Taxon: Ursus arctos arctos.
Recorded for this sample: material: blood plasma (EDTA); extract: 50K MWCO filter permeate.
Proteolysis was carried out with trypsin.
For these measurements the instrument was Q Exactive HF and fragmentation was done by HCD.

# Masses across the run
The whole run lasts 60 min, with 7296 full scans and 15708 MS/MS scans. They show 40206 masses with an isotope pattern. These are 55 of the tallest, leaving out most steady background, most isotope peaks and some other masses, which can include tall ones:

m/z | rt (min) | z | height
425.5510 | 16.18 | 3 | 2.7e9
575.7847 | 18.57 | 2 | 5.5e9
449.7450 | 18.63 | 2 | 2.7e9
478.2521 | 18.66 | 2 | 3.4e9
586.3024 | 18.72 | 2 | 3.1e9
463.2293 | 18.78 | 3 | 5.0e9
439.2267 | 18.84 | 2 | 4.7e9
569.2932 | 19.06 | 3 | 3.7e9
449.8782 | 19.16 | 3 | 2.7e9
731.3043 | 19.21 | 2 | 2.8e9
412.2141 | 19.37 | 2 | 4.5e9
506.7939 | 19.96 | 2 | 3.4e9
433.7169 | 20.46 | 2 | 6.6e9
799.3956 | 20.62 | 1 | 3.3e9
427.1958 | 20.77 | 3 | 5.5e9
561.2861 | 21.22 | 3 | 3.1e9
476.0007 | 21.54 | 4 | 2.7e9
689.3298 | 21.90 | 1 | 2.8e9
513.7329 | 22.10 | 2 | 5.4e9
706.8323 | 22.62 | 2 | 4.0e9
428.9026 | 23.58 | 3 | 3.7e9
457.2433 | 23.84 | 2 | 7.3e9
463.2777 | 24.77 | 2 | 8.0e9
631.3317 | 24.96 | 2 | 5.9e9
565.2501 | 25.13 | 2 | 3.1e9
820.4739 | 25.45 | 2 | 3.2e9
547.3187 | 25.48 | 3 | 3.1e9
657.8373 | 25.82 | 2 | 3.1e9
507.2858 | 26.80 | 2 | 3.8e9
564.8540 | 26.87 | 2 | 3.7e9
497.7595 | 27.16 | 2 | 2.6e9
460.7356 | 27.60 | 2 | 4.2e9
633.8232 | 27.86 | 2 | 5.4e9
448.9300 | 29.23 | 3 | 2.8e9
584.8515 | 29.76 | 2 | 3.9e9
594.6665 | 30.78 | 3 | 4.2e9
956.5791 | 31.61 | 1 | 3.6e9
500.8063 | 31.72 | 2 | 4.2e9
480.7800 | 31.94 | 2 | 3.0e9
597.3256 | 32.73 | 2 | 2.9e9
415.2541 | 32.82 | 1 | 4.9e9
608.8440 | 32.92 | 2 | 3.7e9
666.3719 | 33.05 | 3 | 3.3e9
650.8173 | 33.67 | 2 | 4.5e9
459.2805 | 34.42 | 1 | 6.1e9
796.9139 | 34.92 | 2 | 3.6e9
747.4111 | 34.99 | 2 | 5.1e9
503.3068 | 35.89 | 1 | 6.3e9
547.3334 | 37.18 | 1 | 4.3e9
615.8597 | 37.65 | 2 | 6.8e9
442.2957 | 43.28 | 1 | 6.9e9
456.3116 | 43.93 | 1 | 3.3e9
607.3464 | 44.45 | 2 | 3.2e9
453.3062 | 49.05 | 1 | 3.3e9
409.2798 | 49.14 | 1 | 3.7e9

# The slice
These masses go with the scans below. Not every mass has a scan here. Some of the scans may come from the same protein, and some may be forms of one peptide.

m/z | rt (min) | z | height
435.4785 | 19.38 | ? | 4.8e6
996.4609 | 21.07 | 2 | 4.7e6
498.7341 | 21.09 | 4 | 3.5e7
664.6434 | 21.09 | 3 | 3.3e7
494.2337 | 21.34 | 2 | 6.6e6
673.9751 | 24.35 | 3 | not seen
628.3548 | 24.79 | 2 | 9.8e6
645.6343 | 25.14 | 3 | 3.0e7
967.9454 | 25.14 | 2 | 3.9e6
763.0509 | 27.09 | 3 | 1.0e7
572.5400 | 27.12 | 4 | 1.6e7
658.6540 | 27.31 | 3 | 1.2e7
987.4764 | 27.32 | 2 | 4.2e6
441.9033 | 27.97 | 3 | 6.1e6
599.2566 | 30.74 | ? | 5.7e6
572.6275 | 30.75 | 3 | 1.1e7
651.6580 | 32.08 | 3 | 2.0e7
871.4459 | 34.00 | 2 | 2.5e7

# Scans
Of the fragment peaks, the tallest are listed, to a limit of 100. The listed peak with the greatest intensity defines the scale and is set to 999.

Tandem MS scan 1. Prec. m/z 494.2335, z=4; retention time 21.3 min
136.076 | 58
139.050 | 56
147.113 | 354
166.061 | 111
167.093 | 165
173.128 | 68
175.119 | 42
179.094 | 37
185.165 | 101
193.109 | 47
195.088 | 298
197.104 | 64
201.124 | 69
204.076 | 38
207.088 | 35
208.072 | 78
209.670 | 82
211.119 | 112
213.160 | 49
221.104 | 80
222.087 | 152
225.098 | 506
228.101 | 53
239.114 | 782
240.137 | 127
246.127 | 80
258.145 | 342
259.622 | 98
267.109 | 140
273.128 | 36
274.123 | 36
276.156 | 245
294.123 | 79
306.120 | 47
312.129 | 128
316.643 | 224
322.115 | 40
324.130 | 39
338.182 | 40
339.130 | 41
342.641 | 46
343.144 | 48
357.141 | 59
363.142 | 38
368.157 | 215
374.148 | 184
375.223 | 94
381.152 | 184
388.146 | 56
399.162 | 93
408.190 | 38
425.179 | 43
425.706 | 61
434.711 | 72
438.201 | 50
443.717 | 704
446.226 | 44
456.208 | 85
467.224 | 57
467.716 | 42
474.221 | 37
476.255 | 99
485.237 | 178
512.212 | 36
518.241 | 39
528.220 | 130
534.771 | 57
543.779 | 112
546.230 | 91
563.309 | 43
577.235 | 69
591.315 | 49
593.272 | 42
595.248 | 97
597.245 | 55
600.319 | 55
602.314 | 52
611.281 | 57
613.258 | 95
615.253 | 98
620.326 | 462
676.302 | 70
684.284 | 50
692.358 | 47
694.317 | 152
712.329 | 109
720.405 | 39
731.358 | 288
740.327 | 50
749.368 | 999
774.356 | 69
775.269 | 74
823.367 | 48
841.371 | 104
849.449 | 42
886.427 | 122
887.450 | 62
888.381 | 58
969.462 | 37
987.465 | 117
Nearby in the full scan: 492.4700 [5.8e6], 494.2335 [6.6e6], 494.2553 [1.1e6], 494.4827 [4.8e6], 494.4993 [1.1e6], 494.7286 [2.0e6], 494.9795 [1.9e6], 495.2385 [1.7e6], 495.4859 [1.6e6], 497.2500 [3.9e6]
ID: SHSSFS(-18.01)C(+57.02)LVTHEGSTVEK (likely); else SHSSFSC(+57.02)LVT(-18.01)HEGSTVEK (unlikely); else SHSS(-18.01)FSC(+57.02)LVTHEGSTVEK (unlikely)
The doubt is over which residue is modified.
Labelled peaks for the leading candidate: y7 = 749.368, internal-TH = 239.114, y8(2+) = 443.717, b2 = 225.098, y6 = 620.326, y1 = 147.113, y2-H2O = 258.145, y7-H2O = 731.358, y2 = 276.156, internal-THE = 368.157, b4-H2O = 381.152, y9-H2O(2+) = 485.237, internal-HE = 267.109, b5-H2O = 528.220, b3 = 312.129, y8 = 886.427, y9 = 987.465, internal-TH-CO = 211.119, y10(2+) = 543.779, internal-LV-CO = 185.165, b6 = 615.253, y3 = 375.223, b4 = 399.162, b5 = 546.230, internal-C(+57.02)L-CO = 246.127, internal-TH-H2O = 221.104, b3-H2O = 294.123, y8-H2O(2+) = 434.711, internal-VT = 201.124, internal-VT-CO = 173.128, a2 = 197.104, internal-VTHE = 467.224, y10-H2O(2+) = 534.771, b7(2+) = 388.146, b6-H2O = 597.245, y11(2+) = 600.319, y6-H2O = 602.314, y11-H2O(2+) = 591.315, internal-LV = 213.160, internal-S(-18.01)C(+57.02)L = 343.144, internal-HEG-H2O = 306.120, y5 = 563.309, internal-THEG = 425.179, internal-VTH = 338.182, internal-HEG = 324.130, y9-H2O = 969.462, internal-C(+57.02)L = 274.123, b2-H2O = 207.088

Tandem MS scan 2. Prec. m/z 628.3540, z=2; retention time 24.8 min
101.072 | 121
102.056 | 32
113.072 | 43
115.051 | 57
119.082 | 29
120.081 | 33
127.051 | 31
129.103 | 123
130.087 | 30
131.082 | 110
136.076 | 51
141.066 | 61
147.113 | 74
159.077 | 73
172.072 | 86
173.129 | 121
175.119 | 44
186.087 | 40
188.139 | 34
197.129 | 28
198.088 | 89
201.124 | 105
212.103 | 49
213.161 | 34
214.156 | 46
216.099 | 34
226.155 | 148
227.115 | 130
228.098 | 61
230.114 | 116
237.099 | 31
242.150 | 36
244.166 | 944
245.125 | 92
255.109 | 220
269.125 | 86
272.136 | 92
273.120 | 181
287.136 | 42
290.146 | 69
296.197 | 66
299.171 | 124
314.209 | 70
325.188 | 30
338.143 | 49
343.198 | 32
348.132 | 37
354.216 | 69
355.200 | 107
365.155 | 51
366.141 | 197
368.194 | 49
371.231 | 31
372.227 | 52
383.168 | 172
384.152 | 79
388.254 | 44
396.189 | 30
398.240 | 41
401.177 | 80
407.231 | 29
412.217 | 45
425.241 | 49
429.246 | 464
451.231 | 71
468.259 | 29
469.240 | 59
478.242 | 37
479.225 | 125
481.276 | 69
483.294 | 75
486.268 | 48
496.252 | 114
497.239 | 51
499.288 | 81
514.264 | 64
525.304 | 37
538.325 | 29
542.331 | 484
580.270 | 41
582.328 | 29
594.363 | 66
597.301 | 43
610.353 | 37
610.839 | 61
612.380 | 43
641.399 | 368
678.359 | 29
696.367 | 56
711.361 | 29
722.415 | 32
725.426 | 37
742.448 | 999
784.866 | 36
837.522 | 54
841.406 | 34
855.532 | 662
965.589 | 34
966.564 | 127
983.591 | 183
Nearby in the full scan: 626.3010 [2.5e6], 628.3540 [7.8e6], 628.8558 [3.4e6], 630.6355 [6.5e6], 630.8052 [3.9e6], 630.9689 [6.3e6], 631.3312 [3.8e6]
ID: GGGTQLTVLGQPK (confident)
Labelled peaks: y7 = 742.448, y2 = 244.166, y8 = 855.532, y5 = 542.331, y4 = 429.246, y6 = 641.399, b4-H2O = 255.109, y9 = 983.591, b4 = 273.120, b5-H2O = 383.168, y2-H2O = 226.155, y9-NH3 = 966.564, internal-LGQ = 299.171, y1-H2O = 129.103, internal-TV-CO = 173.129, imm Q = 101.072, internal-TQ = 230.114, b6-H2O = 496.252, internal-GT-CO = 131.082, y3-NH3 = 355.200, internal-TV = 201.124, a4 = 245.125, internal-GGT-H2O = 198.088, b3 = 172.072, internal-GTQ-H2O = 269.125, b5 = 401.177, b5-NH3 = 384.152, y9-H2O(2+) = 483.294, y1 = 147.113, internal-GT = 159.077, internal-LTV = 314.209, y3-H2O = 354.216, internal-LTV-H2O = 296.197, b6 = 514.264, internal-GT-H2O = 141.066, b2 = 115.051, b8-H2O = 696.367, y8-H2O = 837.522, y3 = 372.227, b6-NH3 = 497.239, internal-TQ-H2O = 212.103, a6 = 486.268, internal-QL-CO = 214.156, y4-NH3 = 412.217, b7-H2O = 597.301, internal-GTQ = 287.136, internal-VLGQ = 398.240, internal-GQ = 186.087, y5-NH3 = 525.304, y7-NH3 = 725.426, internal-QL = 242.150, y9-H2O = 965.589, internal-GGT = 216.099, internal-VL = 213.161, internal-TQL = 343.198, internal-TVLG = 371.231, y1-NH3 = 130.087, internal-TQL-H2O = 325.188

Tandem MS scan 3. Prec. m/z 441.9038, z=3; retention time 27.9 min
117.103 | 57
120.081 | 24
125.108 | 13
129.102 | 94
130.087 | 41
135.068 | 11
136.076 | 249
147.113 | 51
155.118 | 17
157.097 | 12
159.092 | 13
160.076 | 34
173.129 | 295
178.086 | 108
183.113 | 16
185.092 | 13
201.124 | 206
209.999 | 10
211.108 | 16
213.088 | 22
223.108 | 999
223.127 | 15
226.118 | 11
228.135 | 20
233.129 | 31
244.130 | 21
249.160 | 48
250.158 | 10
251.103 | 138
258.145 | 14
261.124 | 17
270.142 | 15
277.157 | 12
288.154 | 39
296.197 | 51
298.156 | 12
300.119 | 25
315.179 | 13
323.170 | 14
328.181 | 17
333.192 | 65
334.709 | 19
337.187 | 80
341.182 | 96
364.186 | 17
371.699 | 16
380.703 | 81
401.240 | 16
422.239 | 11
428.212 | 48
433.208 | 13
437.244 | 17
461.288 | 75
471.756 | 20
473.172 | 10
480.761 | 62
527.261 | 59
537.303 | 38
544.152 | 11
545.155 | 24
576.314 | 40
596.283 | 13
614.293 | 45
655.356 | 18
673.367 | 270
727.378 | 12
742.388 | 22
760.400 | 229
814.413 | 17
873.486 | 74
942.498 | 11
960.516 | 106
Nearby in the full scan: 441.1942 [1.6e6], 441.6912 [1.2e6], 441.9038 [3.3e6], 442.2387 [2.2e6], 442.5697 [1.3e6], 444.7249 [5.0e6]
ID: SYLSLSPDKWK (confident)
Labelled peaks: a2 = 223.108, internal-LS-CO = 173.129, y5 = 673.367, imm Y = 136.076, y6 = 760.400, internal-LS = 201.124, b2 = 251.103, y8 = 960.516, internal-PDK = 341.182, y1-H2O = 129.102, y6(2+) = 380.703, y5(2+) = 337.187, y3 = 461.288, y7 = 873.486, y2 = 333.192, y8(2+) = 480.761, internal-PDKW = 527.261, y1 = 147.113, internal-SPDK = 428.212, internal-YL-CO = 249.160, y1-NH3 = 130.087, y4 = 576.314, internal-SLS = 288.154, y9(2+) = 537.303, internal-SPD = 300.119, internal-PD = 213.088, y6-H2O = 742.388, internal-DK = 244.130, y8-H2O(2+) = 471.756, y5-H2O = 655.356, b3 = 364.186, y7(2+) = 437.244, y5-H2O(2+) = 328.181, internal-LS-H2O = 183.113, internal-LSLS = 401.240, y6-H2O(2+) = 371.699, internal-SP = 185.092, y2-H2O = 315.179, b4-H2O = 433.208, imm W = 159.092, internal-SP-CO = 157.097, internal-YL = 277.157, y8-H2O = 942.498

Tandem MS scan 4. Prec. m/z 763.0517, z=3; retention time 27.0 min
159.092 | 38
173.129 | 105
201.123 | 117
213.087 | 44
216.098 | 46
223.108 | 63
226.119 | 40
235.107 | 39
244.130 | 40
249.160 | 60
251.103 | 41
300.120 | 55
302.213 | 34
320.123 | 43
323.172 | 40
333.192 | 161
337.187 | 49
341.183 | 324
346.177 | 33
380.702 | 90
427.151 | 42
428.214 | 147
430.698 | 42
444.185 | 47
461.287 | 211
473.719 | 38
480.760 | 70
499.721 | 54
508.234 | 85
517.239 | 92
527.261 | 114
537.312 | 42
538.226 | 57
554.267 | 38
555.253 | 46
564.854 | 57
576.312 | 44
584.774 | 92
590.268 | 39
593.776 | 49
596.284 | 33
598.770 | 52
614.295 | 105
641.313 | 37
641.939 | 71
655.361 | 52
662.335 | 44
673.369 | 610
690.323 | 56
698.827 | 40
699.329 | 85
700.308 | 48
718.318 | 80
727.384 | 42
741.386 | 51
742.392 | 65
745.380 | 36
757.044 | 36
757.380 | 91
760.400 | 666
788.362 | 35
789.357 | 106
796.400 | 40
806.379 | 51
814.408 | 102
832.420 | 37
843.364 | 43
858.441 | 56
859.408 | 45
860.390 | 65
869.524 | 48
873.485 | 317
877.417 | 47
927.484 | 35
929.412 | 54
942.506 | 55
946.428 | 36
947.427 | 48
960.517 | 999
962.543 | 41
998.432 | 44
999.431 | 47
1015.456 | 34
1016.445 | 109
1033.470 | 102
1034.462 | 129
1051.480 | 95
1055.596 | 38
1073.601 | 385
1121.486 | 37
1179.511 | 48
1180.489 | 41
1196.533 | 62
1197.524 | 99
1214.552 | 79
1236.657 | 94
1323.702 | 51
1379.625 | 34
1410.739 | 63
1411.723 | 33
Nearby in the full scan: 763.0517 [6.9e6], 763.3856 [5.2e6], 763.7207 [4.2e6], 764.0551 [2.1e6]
Against scan 3, the neutral mass is about 963.44 Da heavier. Recurring here: scan 3's y4, y5, y5(2+), y6, y6(2+), y7, y8 and y8(2+). Shifted by that mass: scan 3's b2 to 1214.552 (b11 here).
ID: QSNNKYAASSYLSLSPDKWK (confident)
Labelled peaks: y8 = 960.517, y6 = 760.400, y5 = 673.369, y9 = 1073.601, internal-PDK = 341.183, y7 = 873.485, y3 = 461.287, y2 = 333.192, internal-SPDK = 428.214, b10-NH3 = 1034.462, internal-LS = 201.123, internal-PDKW = 527.261, b7-NH3 = 789.357, internal-LS-CO = 173.129, b10-H2O = 1033.470, b11-NH3 = 1197.524, b10 = 1051.480, y10 = 1236.657, b10-H2O(2+) = 517.239, parent-NH3(3+) = 757.380, y6(2+) = 380.702, b13-NH3(2+) = 699.329, b6-NH3 = 718.318, b11 = 1214.552, y8(2+) = 480.760, b8-NH3 = 860.390, y6-H2O = 742.392, internal-SY-CO = 223.108, y12 = 1410.739, b11-H2O = 1196.533, y15(2+) = 858.441, internal-SPD = 300.120, y8-H2O = 942.506, b11-H2O(2+) = 598.770, y5-H2O = 655.361, b7 = 806.379, y13(2+) = 741.386, y11 = 1323.702, y5(2+) = 337.187, b9-NH3 = 947.427, b4 = 444.185, b8 = 877.417, b2 = 216.098, b5-NH3 = 555.253, b8-H2O = 859.408, y4 = 576.312, internal-PD = 213.087, b8-NH3(2+) = 430.698, internal-SY = 251.103, b13-H2O(2+) = 698.827, internal-DK = 244.130, internal-YA = 235.107, y9-H2O = 1055.596, b9-H2O(2+) = 473.719, b5-H2O = 554.267, imm W = 159.092, parent-H2O(3+) = 757.044, b7-H2O = 788.362

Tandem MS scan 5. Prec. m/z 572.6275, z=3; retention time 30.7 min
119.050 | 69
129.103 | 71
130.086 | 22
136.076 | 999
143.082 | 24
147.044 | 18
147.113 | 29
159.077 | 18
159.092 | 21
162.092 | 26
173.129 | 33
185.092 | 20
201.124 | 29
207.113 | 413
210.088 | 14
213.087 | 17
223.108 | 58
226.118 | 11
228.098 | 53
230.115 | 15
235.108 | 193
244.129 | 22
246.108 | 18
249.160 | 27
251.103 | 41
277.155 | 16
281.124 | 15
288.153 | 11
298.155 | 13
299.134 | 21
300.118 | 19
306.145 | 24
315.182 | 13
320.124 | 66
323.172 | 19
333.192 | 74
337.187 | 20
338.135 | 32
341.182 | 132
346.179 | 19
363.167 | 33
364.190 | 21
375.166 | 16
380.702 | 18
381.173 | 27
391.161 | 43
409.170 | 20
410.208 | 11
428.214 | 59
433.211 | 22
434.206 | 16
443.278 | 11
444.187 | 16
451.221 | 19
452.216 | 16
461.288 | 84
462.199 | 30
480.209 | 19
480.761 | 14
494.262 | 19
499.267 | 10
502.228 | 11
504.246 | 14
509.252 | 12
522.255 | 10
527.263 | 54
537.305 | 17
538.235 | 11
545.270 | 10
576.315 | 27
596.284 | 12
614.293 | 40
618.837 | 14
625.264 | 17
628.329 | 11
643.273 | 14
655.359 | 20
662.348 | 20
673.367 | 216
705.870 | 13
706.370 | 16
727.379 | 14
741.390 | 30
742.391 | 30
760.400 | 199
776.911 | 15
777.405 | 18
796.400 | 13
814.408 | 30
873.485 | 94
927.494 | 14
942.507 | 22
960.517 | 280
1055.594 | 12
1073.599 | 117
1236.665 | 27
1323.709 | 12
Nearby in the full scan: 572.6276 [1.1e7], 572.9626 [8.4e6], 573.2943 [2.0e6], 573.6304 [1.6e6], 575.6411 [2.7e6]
Compared with scan 3, this peptide measures about 392.17 Da heavier. Shared peaks include that scan's y5, y5(2+), y6, y6(2+), y7, y8, y8(2+) and y9(2+). Shifted by that mass: that scan's b2 to 643.273 (b6 here).
ID: YAASSYLSLSPDKWK (confident)
Labelled peaks: imm Y = 136.076, a2 = 207.113, y8 = 960.517, y5 = 673.367, y6 = 760.400, b2 = 235.108, internal-PDK = 341.182, y9 = 1073.599, y7 = 873.485, y3 = 461.288, y2 = 333.192, y1-H2O = 129.103, internal-SSY-H2O = 320.124, internal-SPDK = 428.214, internal-SY-CO = 223.108, internal-PDKW = 527.263, internal-ASS-H2O = 228.098, internal-SY = 251.103, internal-LS-CO = 173.129, internal-SSY = 338.135, b5-H2O = 462.199, y6-H2O = 742.391, y13(2+) = 741.390, internal-LS = 201.124, y1 = 147.113, y10 = 1236.665, y4 = 576.315, internal-YL-CO = 249.160, b3 = 306.145, internal-AA = 143.082, internal-DK = 244.129, y8-H2O = 942.507, y1-NH3 = 130.086, internal-SYL = 364.190, imm W = 159.092, y5(2+) = 337.187, y5-H2O = 655.359, y11(2+) = 662.348, internal-ASSY = 409.170, internal-SP = 185.092, internal-SSYL = 451.221, internal-SYL-H2O = 346.179, internal-SPD = 300.118, b5 = 480.209, y6(2+) = 380.702, internal-ASS = 246.108, internal-AS = 159.077, internal-PD = 213.087, b6-H2O = 625.264, y9(2+) = 537.305, internal-YL = 277.155, b4-H2O = 375.166, y12(2+)+i = 706.370, a5 = 452.216, y14(2+) = 776.911, internal-AAS = 230.115, y8(2+) = 480.761, y10(2+) = 618.837, b6 = 643.273, y2-H2O = 315.182, y12(2+) = 705.870, y9-H2O = 1055.594, y3-H2O = 443.278, internal-SLS = 288.153

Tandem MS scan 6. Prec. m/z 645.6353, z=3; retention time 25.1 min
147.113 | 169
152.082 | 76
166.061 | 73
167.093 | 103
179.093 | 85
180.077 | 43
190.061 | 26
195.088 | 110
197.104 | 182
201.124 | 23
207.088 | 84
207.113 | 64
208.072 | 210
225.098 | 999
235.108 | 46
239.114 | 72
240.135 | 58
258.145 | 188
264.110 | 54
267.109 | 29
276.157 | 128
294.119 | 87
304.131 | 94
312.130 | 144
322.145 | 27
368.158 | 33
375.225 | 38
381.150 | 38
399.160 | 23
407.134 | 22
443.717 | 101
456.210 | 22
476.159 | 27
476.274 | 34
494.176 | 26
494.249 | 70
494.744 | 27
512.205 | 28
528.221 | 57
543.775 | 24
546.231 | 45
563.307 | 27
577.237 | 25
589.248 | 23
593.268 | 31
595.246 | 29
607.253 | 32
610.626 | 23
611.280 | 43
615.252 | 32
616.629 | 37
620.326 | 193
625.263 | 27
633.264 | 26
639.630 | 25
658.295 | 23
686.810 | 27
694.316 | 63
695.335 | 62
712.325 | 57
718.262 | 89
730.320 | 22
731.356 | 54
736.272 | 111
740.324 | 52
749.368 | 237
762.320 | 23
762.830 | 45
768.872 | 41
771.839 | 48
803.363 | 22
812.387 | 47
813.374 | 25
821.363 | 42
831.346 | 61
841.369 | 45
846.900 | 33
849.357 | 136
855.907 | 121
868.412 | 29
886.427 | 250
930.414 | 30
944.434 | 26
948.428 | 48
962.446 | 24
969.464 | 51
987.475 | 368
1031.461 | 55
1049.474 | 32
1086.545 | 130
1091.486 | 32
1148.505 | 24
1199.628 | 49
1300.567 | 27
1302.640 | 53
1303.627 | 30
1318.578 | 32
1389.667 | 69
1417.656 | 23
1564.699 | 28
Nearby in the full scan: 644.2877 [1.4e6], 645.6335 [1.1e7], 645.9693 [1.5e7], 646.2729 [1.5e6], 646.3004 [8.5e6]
ID: SHSSFSCLVTHEGSTVEK (confident)
Labelled peaks: b2 = 225.098, y9 = 987.475, y8 = 886.427, y7 = 749.368, y6 = 620.326, y2-H2O = 258.145, a2 = 197.104, y1 = 147.113, b3 = 312.130, b8 = 849.357, y10 = 1086.545, y2 = 276.157, y16(2+) = 855.907, b7 = 736.272, y8(2+) = 443.717, internal-SCL = 304.131, b7-H2O = 718.262, b3-H2O = 294.119, b2-H2O = 207.088, internal-TH = 239.114, y13 = 1389.667, internal-SF-CO = 207.113, y13(2+) = 695.335, b8-H2O = 831.346, b5-H2O = 528.221, b10-H2O = 1031.461, y7-H2O = 731.356, y12 = 1302.640, y9-H2O = 969.464, y11 = 1199.628, b15-H2O(2+) = 771.839, b9 = 948.428, y15(2+) = 812.387, internal-SF = 235.108, b5 = 546.231, b16-H2O(2+) = 821.363, y14(2+) = 768.872, b4-H2O = 381.150, y3 = 375.225, y17(3+) = 616.629, y4 = 476.274, internal-THE = 368.158, y16-H2O(2+) = 846.900, b6-H2O = 615.252, b10 = 1049.474, b9-H2O = 930.414, y8-H2O = 868.412, internal-HE = 267.109, b13(2+) = 686.810, y5 = 563.307, b6 = 633.264, parent-H2O(3+) = 639.630, y10(2+) = 543.775, internal-VT = 201.124, b12(2+) = 658.295, b4 = 399.160, b14(2+) = 730.320

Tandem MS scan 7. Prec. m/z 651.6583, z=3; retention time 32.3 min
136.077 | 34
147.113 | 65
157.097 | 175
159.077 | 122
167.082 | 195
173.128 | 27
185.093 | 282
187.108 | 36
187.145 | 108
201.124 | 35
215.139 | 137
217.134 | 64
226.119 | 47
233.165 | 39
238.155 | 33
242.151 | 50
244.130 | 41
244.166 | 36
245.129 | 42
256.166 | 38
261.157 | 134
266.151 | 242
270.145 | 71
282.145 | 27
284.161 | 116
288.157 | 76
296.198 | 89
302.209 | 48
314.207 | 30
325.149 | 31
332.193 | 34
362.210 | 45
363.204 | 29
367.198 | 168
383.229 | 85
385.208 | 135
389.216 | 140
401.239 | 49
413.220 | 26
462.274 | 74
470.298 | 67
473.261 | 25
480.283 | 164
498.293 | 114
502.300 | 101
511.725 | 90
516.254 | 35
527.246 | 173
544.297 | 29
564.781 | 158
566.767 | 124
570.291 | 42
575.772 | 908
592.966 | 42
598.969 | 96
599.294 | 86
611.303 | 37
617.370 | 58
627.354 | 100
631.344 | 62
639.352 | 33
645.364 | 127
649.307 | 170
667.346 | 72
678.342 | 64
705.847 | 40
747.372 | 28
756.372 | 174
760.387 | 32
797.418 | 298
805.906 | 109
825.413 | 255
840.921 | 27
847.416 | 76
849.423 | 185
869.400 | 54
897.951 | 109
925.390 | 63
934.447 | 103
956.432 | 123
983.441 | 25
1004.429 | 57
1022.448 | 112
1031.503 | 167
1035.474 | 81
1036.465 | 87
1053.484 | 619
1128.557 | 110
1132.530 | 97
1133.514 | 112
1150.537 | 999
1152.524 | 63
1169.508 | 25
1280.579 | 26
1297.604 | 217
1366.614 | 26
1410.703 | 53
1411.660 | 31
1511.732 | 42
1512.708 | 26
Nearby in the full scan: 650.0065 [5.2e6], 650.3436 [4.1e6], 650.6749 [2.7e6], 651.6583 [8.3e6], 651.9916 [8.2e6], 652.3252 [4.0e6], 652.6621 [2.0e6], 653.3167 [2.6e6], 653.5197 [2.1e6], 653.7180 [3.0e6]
ID: no reliable match

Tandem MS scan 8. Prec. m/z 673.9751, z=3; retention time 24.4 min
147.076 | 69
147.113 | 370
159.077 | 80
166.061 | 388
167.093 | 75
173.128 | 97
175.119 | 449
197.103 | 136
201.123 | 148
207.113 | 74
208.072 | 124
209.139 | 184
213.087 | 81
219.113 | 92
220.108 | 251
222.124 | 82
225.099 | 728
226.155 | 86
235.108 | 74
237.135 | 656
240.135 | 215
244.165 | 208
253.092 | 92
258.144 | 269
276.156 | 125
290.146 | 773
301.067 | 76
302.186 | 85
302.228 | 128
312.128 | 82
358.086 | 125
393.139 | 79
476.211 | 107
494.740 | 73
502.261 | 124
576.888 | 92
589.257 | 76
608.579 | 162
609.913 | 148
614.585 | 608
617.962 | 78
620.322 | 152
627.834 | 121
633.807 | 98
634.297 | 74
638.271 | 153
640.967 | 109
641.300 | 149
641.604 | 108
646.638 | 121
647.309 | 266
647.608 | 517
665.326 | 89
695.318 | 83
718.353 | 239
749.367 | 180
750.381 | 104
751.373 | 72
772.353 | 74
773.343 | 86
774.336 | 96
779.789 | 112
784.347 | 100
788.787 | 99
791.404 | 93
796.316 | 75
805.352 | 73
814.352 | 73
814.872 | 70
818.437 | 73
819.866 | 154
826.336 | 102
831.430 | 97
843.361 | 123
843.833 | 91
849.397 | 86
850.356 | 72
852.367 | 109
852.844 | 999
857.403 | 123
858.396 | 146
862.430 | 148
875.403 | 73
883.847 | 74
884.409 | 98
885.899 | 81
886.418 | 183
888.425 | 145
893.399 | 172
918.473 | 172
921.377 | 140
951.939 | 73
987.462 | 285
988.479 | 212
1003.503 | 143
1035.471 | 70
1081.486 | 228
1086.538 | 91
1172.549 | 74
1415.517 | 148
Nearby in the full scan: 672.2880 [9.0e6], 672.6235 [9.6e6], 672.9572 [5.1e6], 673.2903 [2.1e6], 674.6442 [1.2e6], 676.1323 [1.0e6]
ID: unknown

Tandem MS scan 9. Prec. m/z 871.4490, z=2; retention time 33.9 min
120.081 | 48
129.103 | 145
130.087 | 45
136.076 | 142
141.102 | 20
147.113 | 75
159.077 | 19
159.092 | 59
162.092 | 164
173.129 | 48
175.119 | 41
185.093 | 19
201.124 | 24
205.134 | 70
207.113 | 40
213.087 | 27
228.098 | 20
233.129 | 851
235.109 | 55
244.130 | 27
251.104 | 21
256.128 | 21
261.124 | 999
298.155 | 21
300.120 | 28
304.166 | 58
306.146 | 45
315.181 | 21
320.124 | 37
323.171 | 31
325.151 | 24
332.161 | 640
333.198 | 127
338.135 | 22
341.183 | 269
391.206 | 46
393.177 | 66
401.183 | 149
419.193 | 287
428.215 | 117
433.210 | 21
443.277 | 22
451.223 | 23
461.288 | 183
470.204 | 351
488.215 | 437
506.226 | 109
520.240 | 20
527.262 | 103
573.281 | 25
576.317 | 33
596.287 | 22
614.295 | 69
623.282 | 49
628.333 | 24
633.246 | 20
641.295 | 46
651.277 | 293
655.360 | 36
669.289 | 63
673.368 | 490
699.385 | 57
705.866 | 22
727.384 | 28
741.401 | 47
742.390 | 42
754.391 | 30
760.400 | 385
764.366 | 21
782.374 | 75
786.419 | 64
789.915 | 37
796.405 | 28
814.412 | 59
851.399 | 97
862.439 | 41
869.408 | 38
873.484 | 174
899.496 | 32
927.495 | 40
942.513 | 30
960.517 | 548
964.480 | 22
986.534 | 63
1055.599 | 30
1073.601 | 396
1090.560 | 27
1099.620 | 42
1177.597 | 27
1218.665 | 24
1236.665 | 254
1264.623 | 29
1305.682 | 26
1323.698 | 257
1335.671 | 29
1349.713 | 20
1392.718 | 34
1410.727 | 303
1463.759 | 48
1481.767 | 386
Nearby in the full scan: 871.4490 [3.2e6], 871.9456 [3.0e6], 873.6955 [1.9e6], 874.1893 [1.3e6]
Relative to scan 5, the neutral mass is about 26.02 Da heavier. The peaks in common include that scan's y4, y5, y6, y7, y8, y9, y10 and y12(2+). Moved by the same mass: that scan's b2 to 261.124, b3 to 332.161, b5 to 506.226, b6 to 669.289.
ID: (+26.02)-YAASSYLSLSPDKWK (likely)
Labelled peaks: b2 = 261.124, a2 = 233.129, b3 = 332.161, y8 = 960.517, y5 = 673.368, b5-H2O = 488.215, y9 = 1073.601, y13 = 1481.767, y6 = 760.400, y12 = 1410.727, b6-H2O = 651.277, b4 = 419.193, internal-PDK = 341.183, y11 = 1323.698, y10 = 1236.665, y3 = 461.288, y7 = 873.484, a1 = 162.092, b4-H2O = 401.183, y1-H2O = 129.103, imm Y = 136.076, internal-SPDK = 428.215, b5 = 506.226, internal-PDKW = 527.262, b8-H2O = 851.399, y1 = 147.113, b7 = 782.374, b6 = 669.289, imm W = 159.092, a3 = 304.166, internal-LS-CO = 173.129, y13-H2O = 1463.759, a6 = 641.295, y1-NH3 = 130.087, y6-H2O = 742.390, parent-H2O(2+) = 862.439, b8 = 869.408, internal-SSY-H2O = 320.124, y5-H2O = 655.360, y12-H2O = 1392.718, y4 = 576.317, y9-H2O = 1055.599, y8-H2O = 942.513, internal-SPD = 300.120, internal-DK = 244.130, internal-PD = 213.087, y11-H2O = 1305.682, internal-LS = 201.124, y10-H2O = 1218.665, internal-SSYL = 451.223, y12(2+) = 705.866, y3-H2O = 443.277, b9-H2O = 964.480, internal-SSY = 338.135, y2-H2O = 315.181, internal-SY = 251.104, b7-H2O = 764.366, internal-AS = 159.077, internal-SP = 185.093

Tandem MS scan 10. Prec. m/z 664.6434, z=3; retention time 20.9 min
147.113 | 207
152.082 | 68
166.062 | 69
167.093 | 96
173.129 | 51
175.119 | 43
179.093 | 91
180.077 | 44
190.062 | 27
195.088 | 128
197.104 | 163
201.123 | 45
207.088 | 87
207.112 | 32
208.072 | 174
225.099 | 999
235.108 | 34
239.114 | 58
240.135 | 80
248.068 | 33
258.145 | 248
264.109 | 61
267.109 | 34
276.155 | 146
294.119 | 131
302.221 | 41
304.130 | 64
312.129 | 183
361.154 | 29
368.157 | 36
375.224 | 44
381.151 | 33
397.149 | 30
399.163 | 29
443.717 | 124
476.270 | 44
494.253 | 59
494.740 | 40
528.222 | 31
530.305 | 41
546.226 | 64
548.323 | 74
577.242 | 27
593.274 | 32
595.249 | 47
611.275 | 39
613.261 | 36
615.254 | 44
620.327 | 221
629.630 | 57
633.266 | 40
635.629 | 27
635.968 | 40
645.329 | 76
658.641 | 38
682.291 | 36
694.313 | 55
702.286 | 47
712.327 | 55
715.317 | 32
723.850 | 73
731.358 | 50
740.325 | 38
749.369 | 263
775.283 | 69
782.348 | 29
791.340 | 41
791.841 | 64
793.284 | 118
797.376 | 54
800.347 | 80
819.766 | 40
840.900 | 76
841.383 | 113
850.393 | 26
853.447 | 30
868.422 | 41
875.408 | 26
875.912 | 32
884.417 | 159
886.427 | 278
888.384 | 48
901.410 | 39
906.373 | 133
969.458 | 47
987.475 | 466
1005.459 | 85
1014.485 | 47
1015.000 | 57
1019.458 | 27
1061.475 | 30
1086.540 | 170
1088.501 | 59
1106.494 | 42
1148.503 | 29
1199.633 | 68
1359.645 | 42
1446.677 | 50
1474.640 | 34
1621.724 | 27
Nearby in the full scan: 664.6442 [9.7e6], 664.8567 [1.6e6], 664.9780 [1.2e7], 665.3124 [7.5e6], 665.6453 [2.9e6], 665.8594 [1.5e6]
Relative to scan 6, this peptide measures about 57.02 Da heavier. Recurring here: scan 6's y4, y6, y7, y8, y8(2+), y9, y10 and y11. Moved by the same mass, divided by the ion's charge: that scan's b7 to 793.284, b8 to 906.373, b9 to 1005.459, b10 to 1106.494, b13(2+) to 715.317.
ID: SHSSFSC(+57.02)LVTHEGSTVEK (confident)
Labelled peaks: b2 = 225.099, y9 = 987.475, y8 = 886.427, y7 = 749.369, y2-H2O = 258.145, y6 = 620.327, y1 = 147.113, b3 = 312.129, y10 = 1086.540, a2 = 197.104, y16(2+) = 884.417, y2 = 276.155, b8 = 906.373, b3-H2O = 294.119, y8(2+) = 443.717, b7 = 793.284, b2-H2O = 207.088, b9 = 1005.459, b15-H2O(2+) = 800.347, y15(2+) = 840.900, y13(2+) = 723.850, b7-H2O = 775.283, y11 = 1199.633, b5 = 546.226, b10-H2O = 1088.501, internal-TH = 239.114, y14(2+) = 797.376, internal-VT-CO = 173.129, y13 = 1446.677, y7-H2O = 731.358, y9-H2O = 969.458, internal-VT = 201.123, y4 = 476.270, b6-H2O = 615.254, y3 = 375.224, b10 = 1106.494, y12 = 1359.645, y8-H2O = 868.422, y17(3+)+i = 635.968, b6 = 633.266, parent-H2O(3+) = 658.641, internal-THE = 368.157, internal-SF = 235.108, internal-HE = 267.109, b4-H2O = 381.151, internal-SC(+57.02) = 248.068, y16-NH3(2+) = 875.912, internal-SF-CO = 207.112, b13(2+) = 715.317, b5-H2O = 528.222, b7(2+) = 397.149, internal-SC(+57.02)L = 361.154, b4 = 399.163, y17(3+) = 635.629, y16-H2O(2+) = 875.408

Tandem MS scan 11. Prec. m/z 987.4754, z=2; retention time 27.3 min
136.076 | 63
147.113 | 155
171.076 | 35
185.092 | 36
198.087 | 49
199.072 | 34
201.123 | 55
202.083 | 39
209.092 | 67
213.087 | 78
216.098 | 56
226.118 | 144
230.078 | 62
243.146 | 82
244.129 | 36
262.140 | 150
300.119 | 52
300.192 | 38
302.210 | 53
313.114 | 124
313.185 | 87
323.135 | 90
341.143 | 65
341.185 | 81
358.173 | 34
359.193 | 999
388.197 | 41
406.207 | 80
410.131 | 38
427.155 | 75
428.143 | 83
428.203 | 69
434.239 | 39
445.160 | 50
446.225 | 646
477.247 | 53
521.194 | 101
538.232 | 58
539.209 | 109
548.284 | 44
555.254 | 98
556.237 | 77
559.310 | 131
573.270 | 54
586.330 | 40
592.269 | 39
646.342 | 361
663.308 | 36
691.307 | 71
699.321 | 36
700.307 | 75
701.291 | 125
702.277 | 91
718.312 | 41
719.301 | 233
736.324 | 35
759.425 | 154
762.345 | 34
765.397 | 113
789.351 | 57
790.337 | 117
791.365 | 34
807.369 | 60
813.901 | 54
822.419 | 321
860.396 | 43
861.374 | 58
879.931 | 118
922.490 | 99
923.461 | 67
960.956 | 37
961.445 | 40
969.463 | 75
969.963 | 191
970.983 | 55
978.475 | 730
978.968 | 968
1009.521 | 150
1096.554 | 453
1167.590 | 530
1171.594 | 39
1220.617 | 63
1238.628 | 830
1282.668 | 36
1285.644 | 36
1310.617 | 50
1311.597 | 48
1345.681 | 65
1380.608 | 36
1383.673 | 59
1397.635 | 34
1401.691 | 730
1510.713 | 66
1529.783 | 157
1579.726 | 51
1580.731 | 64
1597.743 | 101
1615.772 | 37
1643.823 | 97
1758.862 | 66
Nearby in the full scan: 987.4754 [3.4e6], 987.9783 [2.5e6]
ID: QSN(+0.98)NKYAASSYLSLSPDK (confident)
Labelled peaks: y3 = 359.193, parent-NH3(2+) = 978.968, y12 = 1238.628, y13 = 1401.691, parent-H2O(2+) = 978.475, y4 = 446.225, y11 = 1167.590, y10 = 1096.554, y6 = 646.342, y15(2+) = 822.419, b6-NH3 = 719.301, y14 = 1529.783, y1 = 147.113, y7 = 759.425, y2 = 262.140, y9 = 1009.521, y5 = 559.310, b3-H2O = 313.114, y16(2+) = 879.931, b7-NH3 = 790.337, y14(2+) = 765.397, b15-H2O = 1597.743, y8 = 922.490, b5-H2O = 555.254, y15 = 1643.823, b4-NH3 = 428.143, internal-NK = 243.146, y3-H2O = 341.185, internal-NKY = 406.207, internal-PD = 213.087, b5-NH3 = 556.237, b4-H2O = 427.155, b14-H2O = 1510.713, y16 = 1758.862, y12-H2O = 1220.617, imm Y = 136.076, internal-N(+0.98)N = 230.078, b7 = 807.369, y13-H2O = 1383.673, b8-NH3 = 861.374, b7-H2O = 789.351, b2 = 216.098, internal-LS = 201.123, b5 = 573.270, y15-NH3(2+) = 813.901, internal-NKYA = 477.247, internal-SPD = 300.119, b2-H2O = 198.087, b12-NH3 = 1311.597, b8-H2O = 860.396, b6-H2O = 718.312, internal-N(+0.98)N-CO = 202.083, internal-KYAA = 434.239, b15 = 1615.772, internal-SP = 185.092, y2-H2O = 244.129, b13-H2O(2+) = 699.321, b6 = 736.324, internal-N(+0.98)NK = 358.173, b13-H2O = 1397.635, b2-NH3 = 199.072

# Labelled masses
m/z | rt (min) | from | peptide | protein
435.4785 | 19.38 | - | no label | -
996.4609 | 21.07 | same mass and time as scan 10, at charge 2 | SHSSFSC(+57.02)LVTHEGSTVEK | Ig-like domain-containing protein (A0A452QAK1)
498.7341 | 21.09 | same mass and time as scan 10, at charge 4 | SHSSFSC(+57.02)LVTHEGSTVEK | Ig-like domain-containing protein (A0A452QAK1)
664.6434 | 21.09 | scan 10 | SHSSFSC(+57.02)LVTHEGSTVEK | Ig-like domain-containing protein (A0A452QAK1)
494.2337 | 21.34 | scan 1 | SHSSFS(-18.01)C(+57.02)LVTHEGSTVEK (site uncertain) | Ig-like domain-containing protein (A0A452QAK1)
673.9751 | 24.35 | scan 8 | no label | -
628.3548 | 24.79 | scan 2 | GGGTQLTVLGQPK | Ig-like domain-containing protein (A0A452QAK1)
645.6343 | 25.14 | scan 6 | SHSSFSCLVTHEGSTVEK | Ig-like domain-containing protein (A0A452QAK1)
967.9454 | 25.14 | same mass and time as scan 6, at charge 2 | SHSSFSCLVTHEGSTVEK | Ig-like domain-containing protein (A0A452QAK1)
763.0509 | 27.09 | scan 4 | QSNNKYAASSYLSLSPDKWK | Ig-like domain-containing protein (A0A452QAK1)
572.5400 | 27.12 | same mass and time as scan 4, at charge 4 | QSNNKYAASSYLSLSPDKWK | Ig-like domain-containing protein (A0A452QAK1)
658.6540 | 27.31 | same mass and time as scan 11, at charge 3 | QSN(+0.98)NKYAASSYLSLSPDK | Ig-like domain-containing protein (A0A452QAK1)
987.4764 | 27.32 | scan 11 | QSN(+0.98)NKYAASSYLSLSPDK | Ig-like domain-containing protein (A0A452QAK1)
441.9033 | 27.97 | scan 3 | SYLSLSPDKWK | Ig-like domain-containing protein (A0A452QAK1)
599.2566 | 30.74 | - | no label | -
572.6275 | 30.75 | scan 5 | YAASSYLSLSPDKWK | Ig-like domain-containing protein (A0A452QAK1)
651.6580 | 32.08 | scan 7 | no label | -
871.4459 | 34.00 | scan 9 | (+26.02)-YAASSYLSLSPDKWK (uncertain) | Ig-like domain-containing protein (A0A452QAK1), if the peptide is right

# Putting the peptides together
- Scans 1, 2, 3, 4, 5, 6, 10 and 11: 6 peptides of Ig-like domain-containing protein (A0A452QAK1, Ursus americanus). These scans cover residues 64-76 and 133-170 of its 178 residues. Scan 9 may belong here too.